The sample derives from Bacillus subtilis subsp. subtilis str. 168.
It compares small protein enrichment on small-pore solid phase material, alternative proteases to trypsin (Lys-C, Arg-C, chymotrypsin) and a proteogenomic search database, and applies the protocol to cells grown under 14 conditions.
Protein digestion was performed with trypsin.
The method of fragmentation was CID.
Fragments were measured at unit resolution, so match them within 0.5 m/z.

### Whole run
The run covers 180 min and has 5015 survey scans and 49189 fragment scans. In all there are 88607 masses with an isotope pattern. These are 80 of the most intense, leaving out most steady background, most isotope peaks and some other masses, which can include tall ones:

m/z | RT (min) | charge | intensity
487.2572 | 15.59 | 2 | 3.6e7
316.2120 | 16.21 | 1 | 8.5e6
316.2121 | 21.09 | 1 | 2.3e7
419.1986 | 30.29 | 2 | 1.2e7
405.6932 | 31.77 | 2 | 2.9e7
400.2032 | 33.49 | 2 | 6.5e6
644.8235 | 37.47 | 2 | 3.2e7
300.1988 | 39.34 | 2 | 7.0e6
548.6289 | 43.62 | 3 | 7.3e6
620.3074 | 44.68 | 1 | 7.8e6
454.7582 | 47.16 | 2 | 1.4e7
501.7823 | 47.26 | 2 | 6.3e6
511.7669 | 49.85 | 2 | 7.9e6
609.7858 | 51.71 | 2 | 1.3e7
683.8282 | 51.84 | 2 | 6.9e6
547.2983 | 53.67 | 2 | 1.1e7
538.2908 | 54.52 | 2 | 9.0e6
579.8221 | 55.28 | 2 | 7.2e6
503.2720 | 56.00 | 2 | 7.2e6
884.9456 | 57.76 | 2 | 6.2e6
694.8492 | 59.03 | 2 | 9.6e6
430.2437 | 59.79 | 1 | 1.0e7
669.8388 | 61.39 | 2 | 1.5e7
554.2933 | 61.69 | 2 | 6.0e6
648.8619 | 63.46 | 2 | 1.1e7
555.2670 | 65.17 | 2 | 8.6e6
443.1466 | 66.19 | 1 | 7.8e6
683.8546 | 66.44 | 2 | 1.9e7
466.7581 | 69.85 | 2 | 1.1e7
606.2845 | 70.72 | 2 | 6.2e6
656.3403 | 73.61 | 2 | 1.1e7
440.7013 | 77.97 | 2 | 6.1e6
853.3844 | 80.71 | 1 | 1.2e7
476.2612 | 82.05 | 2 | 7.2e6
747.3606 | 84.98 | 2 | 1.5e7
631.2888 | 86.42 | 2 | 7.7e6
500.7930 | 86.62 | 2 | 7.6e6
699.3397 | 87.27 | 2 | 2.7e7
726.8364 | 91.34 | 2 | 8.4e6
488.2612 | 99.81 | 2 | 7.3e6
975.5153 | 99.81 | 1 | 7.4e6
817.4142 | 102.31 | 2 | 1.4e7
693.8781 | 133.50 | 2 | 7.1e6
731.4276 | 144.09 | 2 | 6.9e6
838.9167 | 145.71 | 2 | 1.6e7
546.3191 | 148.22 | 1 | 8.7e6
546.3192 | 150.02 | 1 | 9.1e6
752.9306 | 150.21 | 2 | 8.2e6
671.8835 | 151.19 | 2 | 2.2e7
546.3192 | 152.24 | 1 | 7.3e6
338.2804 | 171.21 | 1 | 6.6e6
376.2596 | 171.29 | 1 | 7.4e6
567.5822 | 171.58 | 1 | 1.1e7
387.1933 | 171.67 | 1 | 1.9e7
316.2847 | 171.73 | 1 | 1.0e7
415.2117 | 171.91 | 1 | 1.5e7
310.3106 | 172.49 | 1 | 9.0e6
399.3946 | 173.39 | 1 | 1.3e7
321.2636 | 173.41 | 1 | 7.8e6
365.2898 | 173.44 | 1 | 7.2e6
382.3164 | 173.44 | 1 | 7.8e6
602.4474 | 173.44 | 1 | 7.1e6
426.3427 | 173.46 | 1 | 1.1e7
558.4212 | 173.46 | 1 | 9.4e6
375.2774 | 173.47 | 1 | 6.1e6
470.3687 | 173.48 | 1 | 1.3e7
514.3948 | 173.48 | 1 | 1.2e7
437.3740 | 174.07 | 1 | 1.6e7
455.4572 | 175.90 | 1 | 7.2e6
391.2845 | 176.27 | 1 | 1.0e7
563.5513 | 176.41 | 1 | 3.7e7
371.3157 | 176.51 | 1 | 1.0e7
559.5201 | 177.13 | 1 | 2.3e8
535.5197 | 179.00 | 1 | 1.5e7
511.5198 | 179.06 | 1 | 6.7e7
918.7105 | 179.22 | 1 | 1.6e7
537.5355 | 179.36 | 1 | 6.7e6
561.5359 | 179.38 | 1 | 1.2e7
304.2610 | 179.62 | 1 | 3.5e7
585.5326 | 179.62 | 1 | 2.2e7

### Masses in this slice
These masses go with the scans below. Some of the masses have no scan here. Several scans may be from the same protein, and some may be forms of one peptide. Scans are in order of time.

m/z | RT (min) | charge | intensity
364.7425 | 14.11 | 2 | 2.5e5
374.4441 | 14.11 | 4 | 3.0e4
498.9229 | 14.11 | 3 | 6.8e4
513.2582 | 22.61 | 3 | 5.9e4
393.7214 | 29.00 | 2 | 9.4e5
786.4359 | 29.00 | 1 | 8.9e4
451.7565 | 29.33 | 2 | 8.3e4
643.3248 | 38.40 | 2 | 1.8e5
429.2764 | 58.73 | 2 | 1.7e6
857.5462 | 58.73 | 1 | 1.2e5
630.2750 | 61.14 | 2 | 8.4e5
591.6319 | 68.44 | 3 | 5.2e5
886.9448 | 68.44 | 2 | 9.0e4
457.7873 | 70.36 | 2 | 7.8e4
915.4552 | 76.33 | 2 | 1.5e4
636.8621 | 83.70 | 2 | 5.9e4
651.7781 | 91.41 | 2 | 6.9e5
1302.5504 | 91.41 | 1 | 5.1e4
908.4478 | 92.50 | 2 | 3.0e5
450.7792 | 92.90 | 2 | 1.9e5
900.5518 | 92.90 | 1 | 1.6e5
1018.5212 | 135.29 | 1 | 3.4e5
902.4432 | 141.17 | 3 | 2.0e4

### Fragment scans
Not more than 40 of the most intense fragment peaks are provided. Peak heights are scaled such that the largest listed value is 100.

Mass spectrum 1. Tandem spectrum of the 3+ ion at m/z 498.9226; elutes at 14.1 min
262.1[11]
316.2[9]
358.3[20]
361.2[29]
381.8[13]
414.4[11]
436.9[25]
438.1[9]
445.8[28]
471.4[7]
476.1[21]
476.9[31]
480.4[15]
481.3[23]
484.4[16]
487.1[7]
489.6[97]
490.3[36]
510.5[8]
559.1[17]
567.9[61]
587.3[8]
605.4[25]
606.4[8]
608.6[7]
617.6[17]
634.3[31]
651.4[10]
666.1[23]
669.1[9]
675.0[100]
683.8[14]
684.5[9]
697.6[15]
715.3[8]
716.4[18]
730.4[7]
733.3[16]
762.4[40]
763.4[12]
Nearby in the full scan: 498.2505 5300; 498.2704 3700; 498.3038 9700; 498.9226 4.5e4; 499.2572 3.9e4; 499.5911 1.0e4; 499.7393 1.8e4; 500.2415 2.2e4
Possible peptides:
- TGVRGYKQEDVDK - 0.99
Source protein: Cell cycle protein GpsB (gpsB, P0CI74)
Assigned peaks:
262.1,y2
361.2,y3
476.1,y4
605.4,y5
733.3,y6
669.1,y11(2+)
697.6,y12(2+)
471.4,b5
634.3,b6
762.4,b7
381.8,b7(2+)
445.8,b8(2+)
510.5,b9(2+)
567.9,b10(2+)
617.6,b11(2+)
675.0,b12(2+)
587.3,y5-H2O
715.3,y6-H2O
436.9,b8-H2O(2+)
606.4,y5 M+1
763.4,b7 M+1

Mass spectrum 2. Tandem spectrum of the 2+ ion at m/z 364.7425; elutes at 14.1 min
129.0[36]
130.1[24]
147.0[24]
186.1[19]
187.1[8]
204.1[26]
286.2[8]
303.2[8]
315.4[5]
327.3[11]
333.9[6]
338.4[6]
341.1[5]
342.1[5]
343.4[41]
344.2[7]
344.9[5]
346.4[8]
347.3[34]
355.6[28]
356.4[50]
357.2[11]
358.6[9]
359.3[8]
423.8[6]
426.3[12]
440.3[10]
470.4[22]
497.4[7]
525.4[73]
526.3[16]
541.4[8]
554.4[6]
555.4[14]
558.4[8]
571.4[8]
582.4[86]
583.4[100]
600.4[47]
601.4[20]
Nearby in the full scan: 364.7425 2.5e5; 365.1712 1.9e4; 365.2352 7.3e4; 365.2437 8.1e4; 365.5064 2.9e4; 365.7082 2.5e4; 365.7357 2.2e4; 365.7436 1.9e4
Possible peptides:
- GLRVVGK - 0.99
Source protein: Aconitate hydratase A (citB, P09339)
Assigned peaks:
147.0,y1
204.1,y2
303.2,y3
558.4,y5
327.3,b3
426.3,b4
525.4,b5
582.4,b6
129.0,y1-H2O
186.1,y2-H2O
286.2,y3-NH3
497.4,a5
554.4,a6
355.6,p-H2O(2+)
526.3,b5 M+1

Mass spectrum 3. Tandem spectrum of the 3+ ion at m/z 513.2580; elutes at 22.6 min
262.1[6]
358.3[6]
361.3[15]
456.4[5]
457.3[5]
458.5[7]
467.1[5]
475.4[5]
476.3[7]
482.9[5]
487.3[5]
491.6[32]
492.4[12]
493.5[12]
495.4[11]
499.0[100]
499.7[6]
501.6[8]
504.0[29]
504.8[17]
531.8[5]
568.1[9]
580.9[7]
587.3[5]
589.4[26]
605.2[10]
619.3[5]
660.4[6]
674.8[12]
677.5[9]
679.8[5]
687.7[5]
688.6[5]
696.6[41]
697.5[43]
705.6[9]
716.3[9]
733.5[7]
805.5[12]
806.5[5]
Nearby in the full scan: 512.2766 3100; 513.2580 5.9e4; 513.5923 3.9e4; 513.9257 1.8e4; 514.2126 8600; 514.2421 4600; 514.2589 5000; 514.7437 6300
Against scan 1, this peptide measures about 43.01 Da heavier. The peaks in common include that scan's y2, y3, y4, y5, y6 and y12(2+). Shifted by that mass, divided by the ion's charge: that scan's b6 to 677.5, b7 to 805.5, b9(2+) to 531.8, b10(2+) to 589.4, b12(2+) to 696.6.
Possible peptides:
- [+43.0058]-TGVRGYKQEDVDK - 0.85
Source protein: Cell cycle protein GpsB (gpsB, P0CI74)
Assigned peaks:
262.1,y2
361.3,y3
476.3,y4
605.2,y5
733.5,y6
619.3,y10(2+)
697.5,y12(2+)
457.3,b4
677.5,b6
805.5,b7
531.8,b9(2+)
589.4,b10(2+)
696.6,b12(2+)
587.3,y5-H2O
716.3,y6-NH3
504.0,y8-H2O(2+)
806.5,b7 M+1

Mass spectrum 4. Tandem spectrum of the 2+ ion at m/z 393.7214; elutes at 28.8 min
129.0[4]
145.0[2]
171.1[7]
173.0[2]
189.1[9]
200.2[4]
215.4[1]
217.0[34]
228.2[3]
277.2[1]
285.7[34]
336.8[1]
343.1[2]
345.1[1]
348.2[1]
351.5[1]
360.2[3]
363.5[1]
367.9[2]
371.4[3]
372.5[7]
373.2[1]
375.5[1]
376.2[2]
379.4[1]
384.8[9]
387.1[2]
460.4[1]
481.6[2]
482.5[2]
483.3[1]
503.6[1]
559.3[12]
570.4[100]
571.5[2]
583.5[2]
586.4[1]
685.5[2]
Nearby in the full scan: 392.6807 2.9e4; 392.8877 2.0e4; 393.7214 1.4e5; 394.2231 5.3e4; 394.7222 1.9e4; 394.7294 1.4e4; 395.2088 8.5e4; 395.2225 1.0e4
Possible peptides:
- TDPIGVGK - 0.95
Source protein: Aconitate hydratase A (citB, P09339)
Assigned peaks:
360.2,y4
570.4,y6
285.7,y6(2+)
217.0,b2
129.0,y1-H2O
189.1,a2
384.8,p-H2O(2+)
571.5,y6 M+1

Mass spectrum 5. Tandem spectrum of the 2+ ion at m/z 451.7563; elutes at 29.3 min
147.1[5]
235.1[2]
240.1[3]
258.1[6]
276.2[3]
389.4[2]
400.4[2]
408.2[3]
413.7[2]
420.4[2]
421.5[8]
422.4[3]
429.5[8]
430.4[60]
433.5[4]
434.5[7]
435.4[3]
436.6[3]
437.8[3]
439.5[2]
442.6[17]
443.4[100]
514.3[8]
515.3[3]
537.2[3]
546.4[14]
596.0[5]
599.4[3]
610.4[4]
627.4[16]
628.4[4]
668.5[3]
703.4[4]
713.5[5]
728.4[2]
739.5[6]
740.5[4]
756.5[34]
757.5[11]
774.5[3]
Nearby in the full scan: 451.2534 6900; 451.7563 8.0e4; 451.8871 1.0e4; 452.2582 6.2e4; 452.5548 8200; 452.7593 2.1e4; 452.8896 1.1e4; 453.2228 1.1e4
Possible peptides:
- [+43.0058]-RLSNLEK - 0.85
Source protein: Cell cycle protein GpsB (gpsB, P0CI74)
Assigned peaks:
147.1,y1
276.2,y2
389.4,y3
703.4,y6
400.4,b3
514.3,b4
627.4,b5
756.5,b6
610.4,b5-NH3
739.5,b6-NH3
728.4,a6
442.6,p-H2O(2+)
515.3,b4 M+1
628.4,b5 M+1
757.5,b6 M+1

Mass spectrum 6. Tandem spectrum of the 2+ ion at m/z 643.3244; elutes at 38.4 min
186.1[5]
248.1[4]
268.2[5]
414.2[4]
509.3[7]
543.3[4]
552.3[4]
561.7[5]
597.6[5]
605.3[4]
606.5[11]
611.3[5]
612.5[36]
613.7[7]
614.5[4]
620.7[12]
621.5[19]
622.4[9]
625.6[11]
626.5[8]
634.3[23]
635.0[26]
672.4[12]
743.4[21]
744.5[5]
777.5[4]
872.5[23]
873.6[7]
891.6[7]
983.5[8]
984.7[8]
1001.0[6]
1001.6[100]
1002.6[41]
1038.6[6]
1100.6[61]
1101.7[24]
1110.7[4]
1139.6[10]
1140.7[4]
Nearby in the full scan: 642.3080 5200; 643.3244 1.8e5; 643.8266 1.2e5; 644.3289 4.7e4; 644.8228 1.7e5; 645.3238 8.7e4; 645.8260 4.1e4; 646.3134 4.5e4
Possible peptides:
- [+57.0215]-KVEEAYNFTK - 0.90
Source protein: Small ribosomal subunit protein uS2 (rpsB, P21464)
Assigned peaks:
248.1,y2
509.3,y4
672.4,y5
743.4,y6
872.5,y7
1001.6,y8
1100.6,y9
186.1,b1
414.2,b3
543.3,b4
777.5,b6
891.6,b7
1038.6,b8
1139.6,b9
983.5,y8-H2O
268.2,b2-NH3
634.3,p-H2O(2+)
744.5,y6 M+1
1002.6,y8 M+1
1101.7,y9 M+1
1140.7,b9 M+1

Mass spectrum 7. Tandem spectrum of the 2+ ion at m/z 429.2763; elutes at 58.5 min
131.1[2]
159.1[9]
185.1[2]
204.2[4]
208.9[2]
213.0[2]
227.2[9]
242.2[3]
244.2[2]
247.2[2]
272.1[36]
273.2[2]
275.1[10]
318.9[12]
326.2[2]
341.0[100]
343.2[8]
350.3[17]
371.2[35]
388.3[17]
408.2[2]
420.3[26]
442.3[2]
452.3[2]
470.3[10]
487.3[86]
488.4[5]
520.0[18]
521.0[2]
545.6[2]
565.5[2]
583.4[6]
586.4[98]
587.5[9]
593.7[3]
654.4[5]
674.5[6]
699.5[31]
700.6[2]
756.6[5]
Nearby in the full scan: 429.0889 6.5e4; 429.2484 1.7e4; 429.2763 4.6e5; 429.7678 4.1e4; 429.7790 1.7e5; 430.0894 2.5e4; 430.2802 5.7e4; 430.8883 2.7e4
Possible peptides:
- TGLVVLAGK - 0.99
Source protein: Aconitate hydratase A (citB, P09339)
Assigned peaks:
204.2,y2
275.1,y3
388.3,y4
487.3,y5
586.4,y6
699.5,y7
350.3,y7(2+)
756.6,y8
159.1,b2
272.1,b3
371.2,b4
470.3,b5
583.4,b6
654.4,b7
452.3,b5-H2O
565.5,b6-H2O
131.1,a2
343.2,a4
420.3,p-H2O(2+)
488.4,y5 M+1
587.5,y6 M+1
700.6,y7 M+1

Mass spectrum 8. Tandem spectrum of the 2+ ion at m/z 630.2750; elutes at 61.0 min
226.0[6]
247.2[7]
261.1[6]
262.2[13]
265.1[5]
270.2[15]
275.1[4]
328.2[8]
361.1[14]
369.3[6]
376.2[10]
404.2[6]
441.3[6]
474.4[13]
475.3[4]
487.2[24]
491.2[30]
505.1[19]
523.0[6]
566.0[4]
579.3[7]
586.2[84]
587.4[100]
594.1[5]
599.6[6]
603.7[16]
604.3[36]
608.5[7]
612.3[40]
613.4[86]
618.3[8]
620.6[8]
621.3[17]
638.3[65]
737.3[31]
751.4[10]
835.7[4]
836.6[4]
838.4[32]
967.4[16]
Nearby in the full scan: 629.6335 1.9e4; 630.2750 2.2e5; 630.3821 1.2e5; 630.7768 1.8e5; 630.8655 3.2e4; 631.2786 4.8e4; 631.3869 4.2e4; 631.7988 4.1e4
Possible peptides:
- EYETVFDDNK - 0.99
Source protein: Aconitate hydratase A (citB, P09339)
Assigned peaks:
261.1,y2
376.2,y3
491.2,y4
638.3,y5
737.3,y6
369.3,y6(2+)
838.4,y7
967.4,y8
566.0,y9(2+)
275.1,b2-H2O
404.2,b3-H2O
505.1,b4-H2O
604.3,b5-H2O
751.4,b6-H2O
265.1,a2
621.3,p-H2O(2+)

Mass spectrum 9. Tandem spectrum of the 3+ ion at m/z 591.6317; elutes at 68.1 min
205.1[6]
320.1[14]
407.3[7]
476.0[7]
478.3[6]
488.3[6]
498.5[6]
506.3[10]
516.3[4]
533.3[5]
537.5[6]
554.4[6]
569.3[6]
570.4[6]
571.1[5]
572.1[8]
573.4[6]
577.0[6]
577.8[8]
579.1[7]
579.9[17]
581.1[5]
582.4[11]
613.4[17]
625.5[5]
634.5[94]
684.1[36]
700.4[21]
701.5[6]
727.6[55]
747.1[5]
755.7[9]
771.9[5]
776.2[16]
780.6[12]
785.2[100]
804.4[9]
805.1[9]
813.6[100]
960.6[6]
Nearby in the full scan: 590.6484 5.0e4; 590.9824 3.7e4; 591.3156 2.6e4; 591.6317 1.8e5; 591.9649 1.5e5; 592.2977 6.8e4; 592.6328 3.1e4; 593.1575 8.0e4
Possible peptides:
- FGDSVTTDHISPAGAIGK - 0.99
Source protein: Aconitate hydratase A (citB, P09339)
Assigned peaks:
516.3,y6
613.4,y7
700.4,y8
476.0,y10(2+)
533.3,y11(2+)
634.5,y13(2+)
684.1,y14(2+)
727.6,y15(2+)
785.2,y16(2+)
205.1,b2
320.1,b3
407.3,b4
506.3,b5
960.6,b9
537.5,b10(2+)
625.5,y13-H2O(2+)
804.4,y17-H2O(2+)
488.3,b5-H2O
572.1,b11-H2O(2+)
478.3,a5
805.1,b17-H2O(2+) or y17-NH3(2+)
813.6,y17(2+) or y9
701.5,y8 M+1

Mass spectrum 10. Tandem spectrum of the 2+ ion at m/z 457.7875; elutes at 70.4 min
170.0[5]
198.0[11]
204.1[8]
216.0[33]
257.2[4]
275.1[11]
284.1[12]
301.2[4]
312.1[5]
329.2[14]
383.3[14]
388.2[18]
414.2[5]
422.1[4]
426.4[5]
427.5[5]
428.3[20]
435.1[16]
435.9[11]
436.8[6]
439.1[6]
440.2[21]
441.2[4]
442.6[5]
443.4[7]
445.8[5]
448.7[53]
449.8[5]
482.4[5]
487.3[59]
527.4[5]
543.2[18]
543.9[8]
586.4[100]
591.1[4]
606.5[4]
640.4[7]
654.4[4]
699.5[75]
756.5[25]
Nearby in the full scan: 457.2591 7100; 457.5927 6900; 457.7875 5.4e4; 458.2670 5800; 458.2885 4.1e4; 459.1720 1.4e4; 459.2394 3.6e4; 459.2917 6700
Against scan 7, this peptide measures about 57.02 Da heavier. Shared peaks include scan 7's y2, y3, y4, y5, y6, y7 and y8. Shifted by that mass: that scan's b2 to 216.0, b3 to 329.2, b4 to 428.3, b5 to 527.4, b6 to 640.4.
Possible peptides:
- [+57.0215]-TGLVVLAGK - 0.80
Source protein: Aconitate hydratase A (citB, P09339), if the peptide is right
Assigned peaks:
204.1,y2
275.1,y3
388.2,y4
487.3,y5
586.4,y6
699.5,y7
756.5,y8
216.0,b2
329.2,b3
428.3,b4
527.4,b5
640.4,b6
257.2,y3-H2O
198.0,b2-H2O
301.2,a3
448.7,p-H2O(2+)

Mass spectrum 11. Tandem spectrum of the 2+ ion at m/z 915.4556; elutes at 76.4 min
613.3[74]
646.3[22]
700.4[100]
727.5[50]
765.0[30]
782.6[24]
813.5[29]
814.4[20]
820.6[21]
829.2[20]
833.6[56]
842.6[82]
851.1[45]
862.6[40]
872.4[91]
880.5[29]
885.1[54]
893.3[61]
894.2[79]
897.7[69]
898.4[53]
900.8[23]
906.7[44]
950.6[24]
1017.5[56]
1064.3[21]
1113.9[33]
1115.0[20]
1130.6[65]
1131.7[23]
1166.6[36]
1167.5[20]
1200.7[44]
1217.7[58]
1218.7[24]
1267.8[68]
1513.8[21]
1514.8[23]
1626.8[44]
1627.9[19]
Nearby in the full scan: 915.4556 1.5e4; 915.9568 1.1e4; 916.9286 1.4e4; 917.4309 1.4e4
Compared with scan 9, the neutral mass is about 57.02 Da heavier. Recurring here: scan 9's y7, y8 and y15(2+). Shifted by that mass: scan 9's b9 to 1017.5.
Possible peptides:
- [+57.0215]-FGDSVTTDHISPAGAIGK - 0.70
Source protein: Aconitate hydratase A (citB, P09339), if the peptide is right
Assigned peaks:
613.3,y7
700.4,y8
813.5,y9
950.6,y10
1166.6,y12
1267.8,y13
727.5,y15(2+)
880.5,b8
1017.5,b9
1130.6,b10
1513.8,b15
1626.8,b16
842.6,b17(2+)
646.3,b6-H2O
906.7,p-H2O(2+)
1131.7,b10 M+1
1167.5,y12 M+1
1514.8,b15 M+1
1627.9,b16 M+1

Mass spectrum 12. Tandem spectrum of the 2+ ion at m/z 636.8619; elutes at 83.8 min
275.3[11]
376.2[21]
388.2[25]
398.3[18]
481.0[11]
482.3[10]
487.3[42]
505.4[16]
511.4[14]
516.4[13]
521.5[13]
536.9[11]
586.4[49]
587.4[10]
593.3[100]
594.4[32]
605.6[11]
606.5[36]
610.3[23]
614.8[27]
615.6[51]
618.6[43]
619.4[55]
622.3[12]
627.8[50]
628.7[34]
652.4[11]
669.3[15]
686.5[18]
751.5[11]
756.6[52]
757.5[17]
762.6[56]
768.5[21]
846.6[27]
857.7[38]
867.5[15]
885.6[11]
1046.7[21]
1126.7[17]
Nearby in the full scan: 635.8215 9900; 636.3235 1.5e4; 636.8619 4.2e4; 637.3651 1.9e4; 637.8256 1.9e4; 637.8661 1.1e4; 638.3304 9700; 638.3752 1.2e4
Compared with scan 7, this peptide measures about 415.17 Da heavier. Recurring here: that scan's y3, y5, y6 and y8. Shifted by that mass: scan 7's b5 to 885.6 (b8 here).
Possible peptides:
- [+43.0058]-EDKTGLVVLAGK - 0.70
- EDK[+43.0058]TGLVVLAGK - 0.15
Source protein: Aconitate hydratase A (citB, P09339)
Assigned peaks (best match):
275.3,y3
487.3,y5
586.4,y6
756.6,y8
857.7,y9
885.6,b8
1126.7,b11
398.3,b3-H2O
669.3,b6-H2O
768.5,b7-H2O
867.5,b8-H2O
388.2,y4 or a3
627.8,p-H2O(2+)
587.4,y6 M+1
757.5,y8 M+1

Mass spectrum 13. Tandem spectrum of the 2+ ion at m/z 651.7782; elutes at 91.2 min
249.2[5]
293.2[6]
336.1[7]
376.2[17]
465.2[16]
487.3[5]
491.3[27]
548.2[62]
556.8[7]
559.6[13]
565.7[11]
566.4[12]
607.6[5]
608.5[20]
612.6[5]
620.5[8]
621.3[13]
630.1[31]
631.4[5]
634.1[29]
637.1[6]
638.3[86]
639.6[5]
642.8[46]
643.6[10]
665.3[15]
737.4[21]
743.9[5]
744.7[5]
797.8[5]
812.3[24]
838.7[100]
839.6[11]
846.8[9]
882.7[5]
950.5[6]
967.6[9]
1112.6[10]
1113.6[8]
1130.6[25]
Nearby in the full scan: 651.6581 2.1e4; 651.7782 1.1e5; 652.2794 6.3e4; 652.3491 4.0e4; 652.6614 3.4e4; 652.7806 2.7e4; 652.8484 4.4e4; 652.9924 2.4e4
Against scan 8, the neutral mass is about 43.01 Da heavier. The peaks in common include that scan's y3, y4, y5, y6, y7 and y8.
Possible peptides:
- [+43.0058]-EYETVFDDNK - 0.90
Source protein: Aconitate hydratase A (citB, P09339)
Assigned peaks:
376.2,y3
491.3,y4
638.3,y5
737.4,y6
838.7,y7
967.6,y8
1130.6,y9
336.1,b2
465.2,b3
566.4,b4
665.3,b5
812.3,b6
620.5,y5-H2O
621.3,y5-NH3
950.5,y8-NH3
1112.6,y9-H2O
556.8,y9-H2O(2+)
548.2,b4-H2O
642.8,p-H2O(2+)
839.6,y7 M+1
1113.6,y9-H2O M+1

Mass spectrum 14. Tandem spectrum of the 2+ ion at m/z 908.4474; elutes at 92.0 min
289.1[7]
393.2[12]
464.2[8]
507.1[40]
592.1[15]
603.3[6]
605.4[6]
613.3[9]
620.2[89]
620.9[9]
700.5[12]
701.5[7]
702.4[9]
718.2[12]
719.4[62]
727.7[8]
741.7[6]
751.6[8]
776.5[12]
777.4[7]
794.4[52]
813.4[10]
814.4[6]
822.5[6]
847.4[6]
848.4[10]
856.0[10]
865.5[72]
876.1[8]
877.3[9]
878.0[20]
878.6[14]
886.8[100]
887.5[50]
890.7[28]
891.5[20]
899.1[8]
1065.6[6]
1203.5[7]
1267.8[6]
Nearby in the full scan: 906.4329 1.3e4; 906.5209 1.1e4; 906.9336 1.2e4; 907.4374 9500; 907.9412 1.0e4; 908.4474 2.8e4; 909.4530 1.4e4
Possible peptides:
- [+43.0058]-FGDSVTTDHISPAGAIGK - 0.35
Source protein: Aconitate hydratase A (citB, P09339), if the peptide is right
Assigned peaks:
613.3,y7
700.5,y8
813.4,y9
1065.6,y11
1267.8,y13
727.7,y15(2+)
751.6,b7
1203.5,b11
848.4,b8-H2O
701.5,y8 M+1
814.4,y9 M+1

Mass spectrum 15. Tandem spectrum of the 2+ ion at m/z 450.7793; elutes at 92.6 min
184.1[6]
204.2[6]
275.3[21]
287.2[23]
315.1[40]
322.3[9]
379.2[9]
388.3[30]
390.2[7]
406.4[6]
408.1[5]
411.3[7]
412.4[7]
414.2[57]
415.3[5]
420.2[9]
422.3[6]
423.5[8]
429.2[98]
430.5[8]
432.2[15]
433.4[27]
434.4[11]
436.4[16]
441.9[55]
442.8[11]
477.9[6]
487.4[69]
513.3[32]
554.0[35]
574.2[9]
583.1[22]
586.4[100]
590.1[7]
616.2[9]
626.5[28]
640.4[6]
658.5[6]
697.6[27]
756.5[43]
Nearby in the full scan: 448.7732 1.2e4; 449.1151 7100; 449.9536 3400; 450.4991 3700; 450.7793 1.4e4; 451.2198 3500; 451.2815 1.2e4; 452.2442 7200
Against scan 7, the neutral mass is about 43.01 Da heavier. Recurring here: that scan's y2, y3, y4, y5, y6 and y8. Shifted by that mass: scan 7's b3 to 315.1, b4 to 414.2, b5 to 513.3, b6 to 626.5, b7 to 697.6.
Possible peptides:
- [+43.0058]-TGLVVLAGK - 0.90
Source protein: Aconitate hydratase A (citB, P09339)
Assigned peaks:
204.2,y2
275.3,y3
388.3,y4
487.4,y5
586.4,y6
756.5,y8
315.1,b3
414.2,b4
513.3,b5
626.5,b6
697.6,b7
184.1,b2-H2O
287.2,a3
441.9,p-H2O(2+)
415.3,b4 M+1

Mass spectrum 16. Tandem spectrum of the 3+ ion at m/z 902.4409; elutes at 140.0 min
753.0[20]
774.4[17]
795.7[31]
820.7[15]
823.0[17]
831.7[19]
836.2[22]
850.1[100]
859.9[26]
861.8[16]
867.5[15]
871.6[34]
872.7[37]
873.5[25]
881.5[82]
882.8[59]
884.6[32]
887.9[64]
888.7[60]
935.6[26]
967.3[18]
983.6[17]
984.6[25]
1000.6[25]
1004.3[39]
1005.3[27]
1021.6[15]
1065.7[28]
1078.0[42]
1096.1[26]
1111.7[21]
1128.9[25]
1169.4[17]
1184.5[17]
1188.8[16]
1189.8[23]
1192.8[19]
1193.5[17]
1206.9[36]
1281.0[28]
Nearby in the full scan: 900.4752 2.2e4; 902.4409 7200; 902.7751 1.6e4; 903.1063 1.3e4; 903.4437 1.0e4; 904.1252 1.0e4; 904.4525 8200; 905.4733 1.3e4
Possible peptides:
- [+43.0058]-DYETFHQEIEELQQENLQLKK - 0.35
Source protein: Cell cycle protein GpsB (gpsB, P0CI74), if the peptide is right
Assigned peaks:
872.7,y7
1000.6,y8
871.6,y14(2+)
935.6,y15(2+)
1004.3,y16(2+)
1078.0,y17(2+)
1192.8,y19(2+)
795.7,y19(3+)
850.1,y20(3+)
983.6,y8-NH3
1111.7,y9-NH3
873.5,y7 M+1

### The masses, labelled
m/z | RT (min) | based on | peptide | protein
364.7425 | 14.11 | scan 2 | GLRVVGK | citB
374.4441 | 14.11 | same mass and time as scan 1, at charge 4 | TGVRGYKQEDVDK | gpsB
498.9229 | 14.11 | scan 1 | TGVRGYKQEDVDK | gpsB
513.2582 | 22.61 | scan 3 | [+43.0058]-TGVRGYKQEDVDK | gpsB
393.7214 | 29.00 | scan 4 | TDPIGVGK | citB
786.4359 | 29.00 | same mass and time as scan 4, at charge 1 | TDPIGVGK | citB
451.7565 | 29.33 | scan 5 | [+43.0058]-RLSNLEK | gpsB
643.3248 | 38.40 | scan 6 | [+57.0215]-KVEEAYNFTK | rpsB
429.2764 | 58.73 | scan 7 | TGLVVLAGK | citB
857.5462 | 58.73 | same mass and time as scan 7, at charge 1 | TGLVVLAGK | citB
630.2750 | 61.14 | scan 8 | EYETVFDDNK | citB
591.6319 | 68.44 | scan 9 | FGDSVTTDHISPAGAIGK | citB
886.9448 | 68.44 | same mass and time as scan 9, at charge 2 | FGDSVTTDHISPAGAIGK | citB
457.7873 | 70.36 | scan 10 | [+57.0215]-TGLVVLAGK (uncertain) | citB, if the peptide is right
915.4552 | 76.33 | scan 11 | [+57.0215]-FGDSVTTDHISPAGAIGK (uncertain) | citB, if the peptide is right
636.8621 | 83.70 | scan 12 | [+43.0058]-EDKTGLVVLAGK (site uncertain) | citB
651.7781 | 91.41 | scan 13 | [+43.0058]-EYETVFDDNK | citB
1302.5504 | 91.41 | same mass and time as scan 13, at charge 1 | [+43.0058]-EYETVFDDNK | citB
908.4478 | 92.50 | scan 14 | [+43.0058]-FGDSVTTDHISPAGAIGK (only a guess) | citB, if the peptide is right
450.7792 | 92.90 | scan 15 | [+43.0058]-TGLVVLAGK | citB
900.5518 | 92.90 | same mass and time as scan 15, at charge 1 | [+43.0058]-TGLVVLAGK | citB
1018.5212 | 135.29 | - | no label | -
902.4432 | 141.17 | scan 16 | [+43.0058]-DYETFHQEIEELQQENLQLKK (only a guess) | gpsB, if the peptide is right

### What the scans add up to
- Scans 1, 3 and 5: 2 peptides of Cell cycle protein GpsB (gpsB, P0CI74). These scans cover residues 20-32 and 83-89 of its 98 residues. Scan 16 may belong here too.
- Scans 2, 4, 7, 8, 9, 12, 13 and 15: 6 peptides of Aconitate hydratase A (citB, P09339). These scans cover residues 585-592, 625-634, 677-701 and 775-786 of its 909 residues. Scans 10, 11 and 14 may belong here too.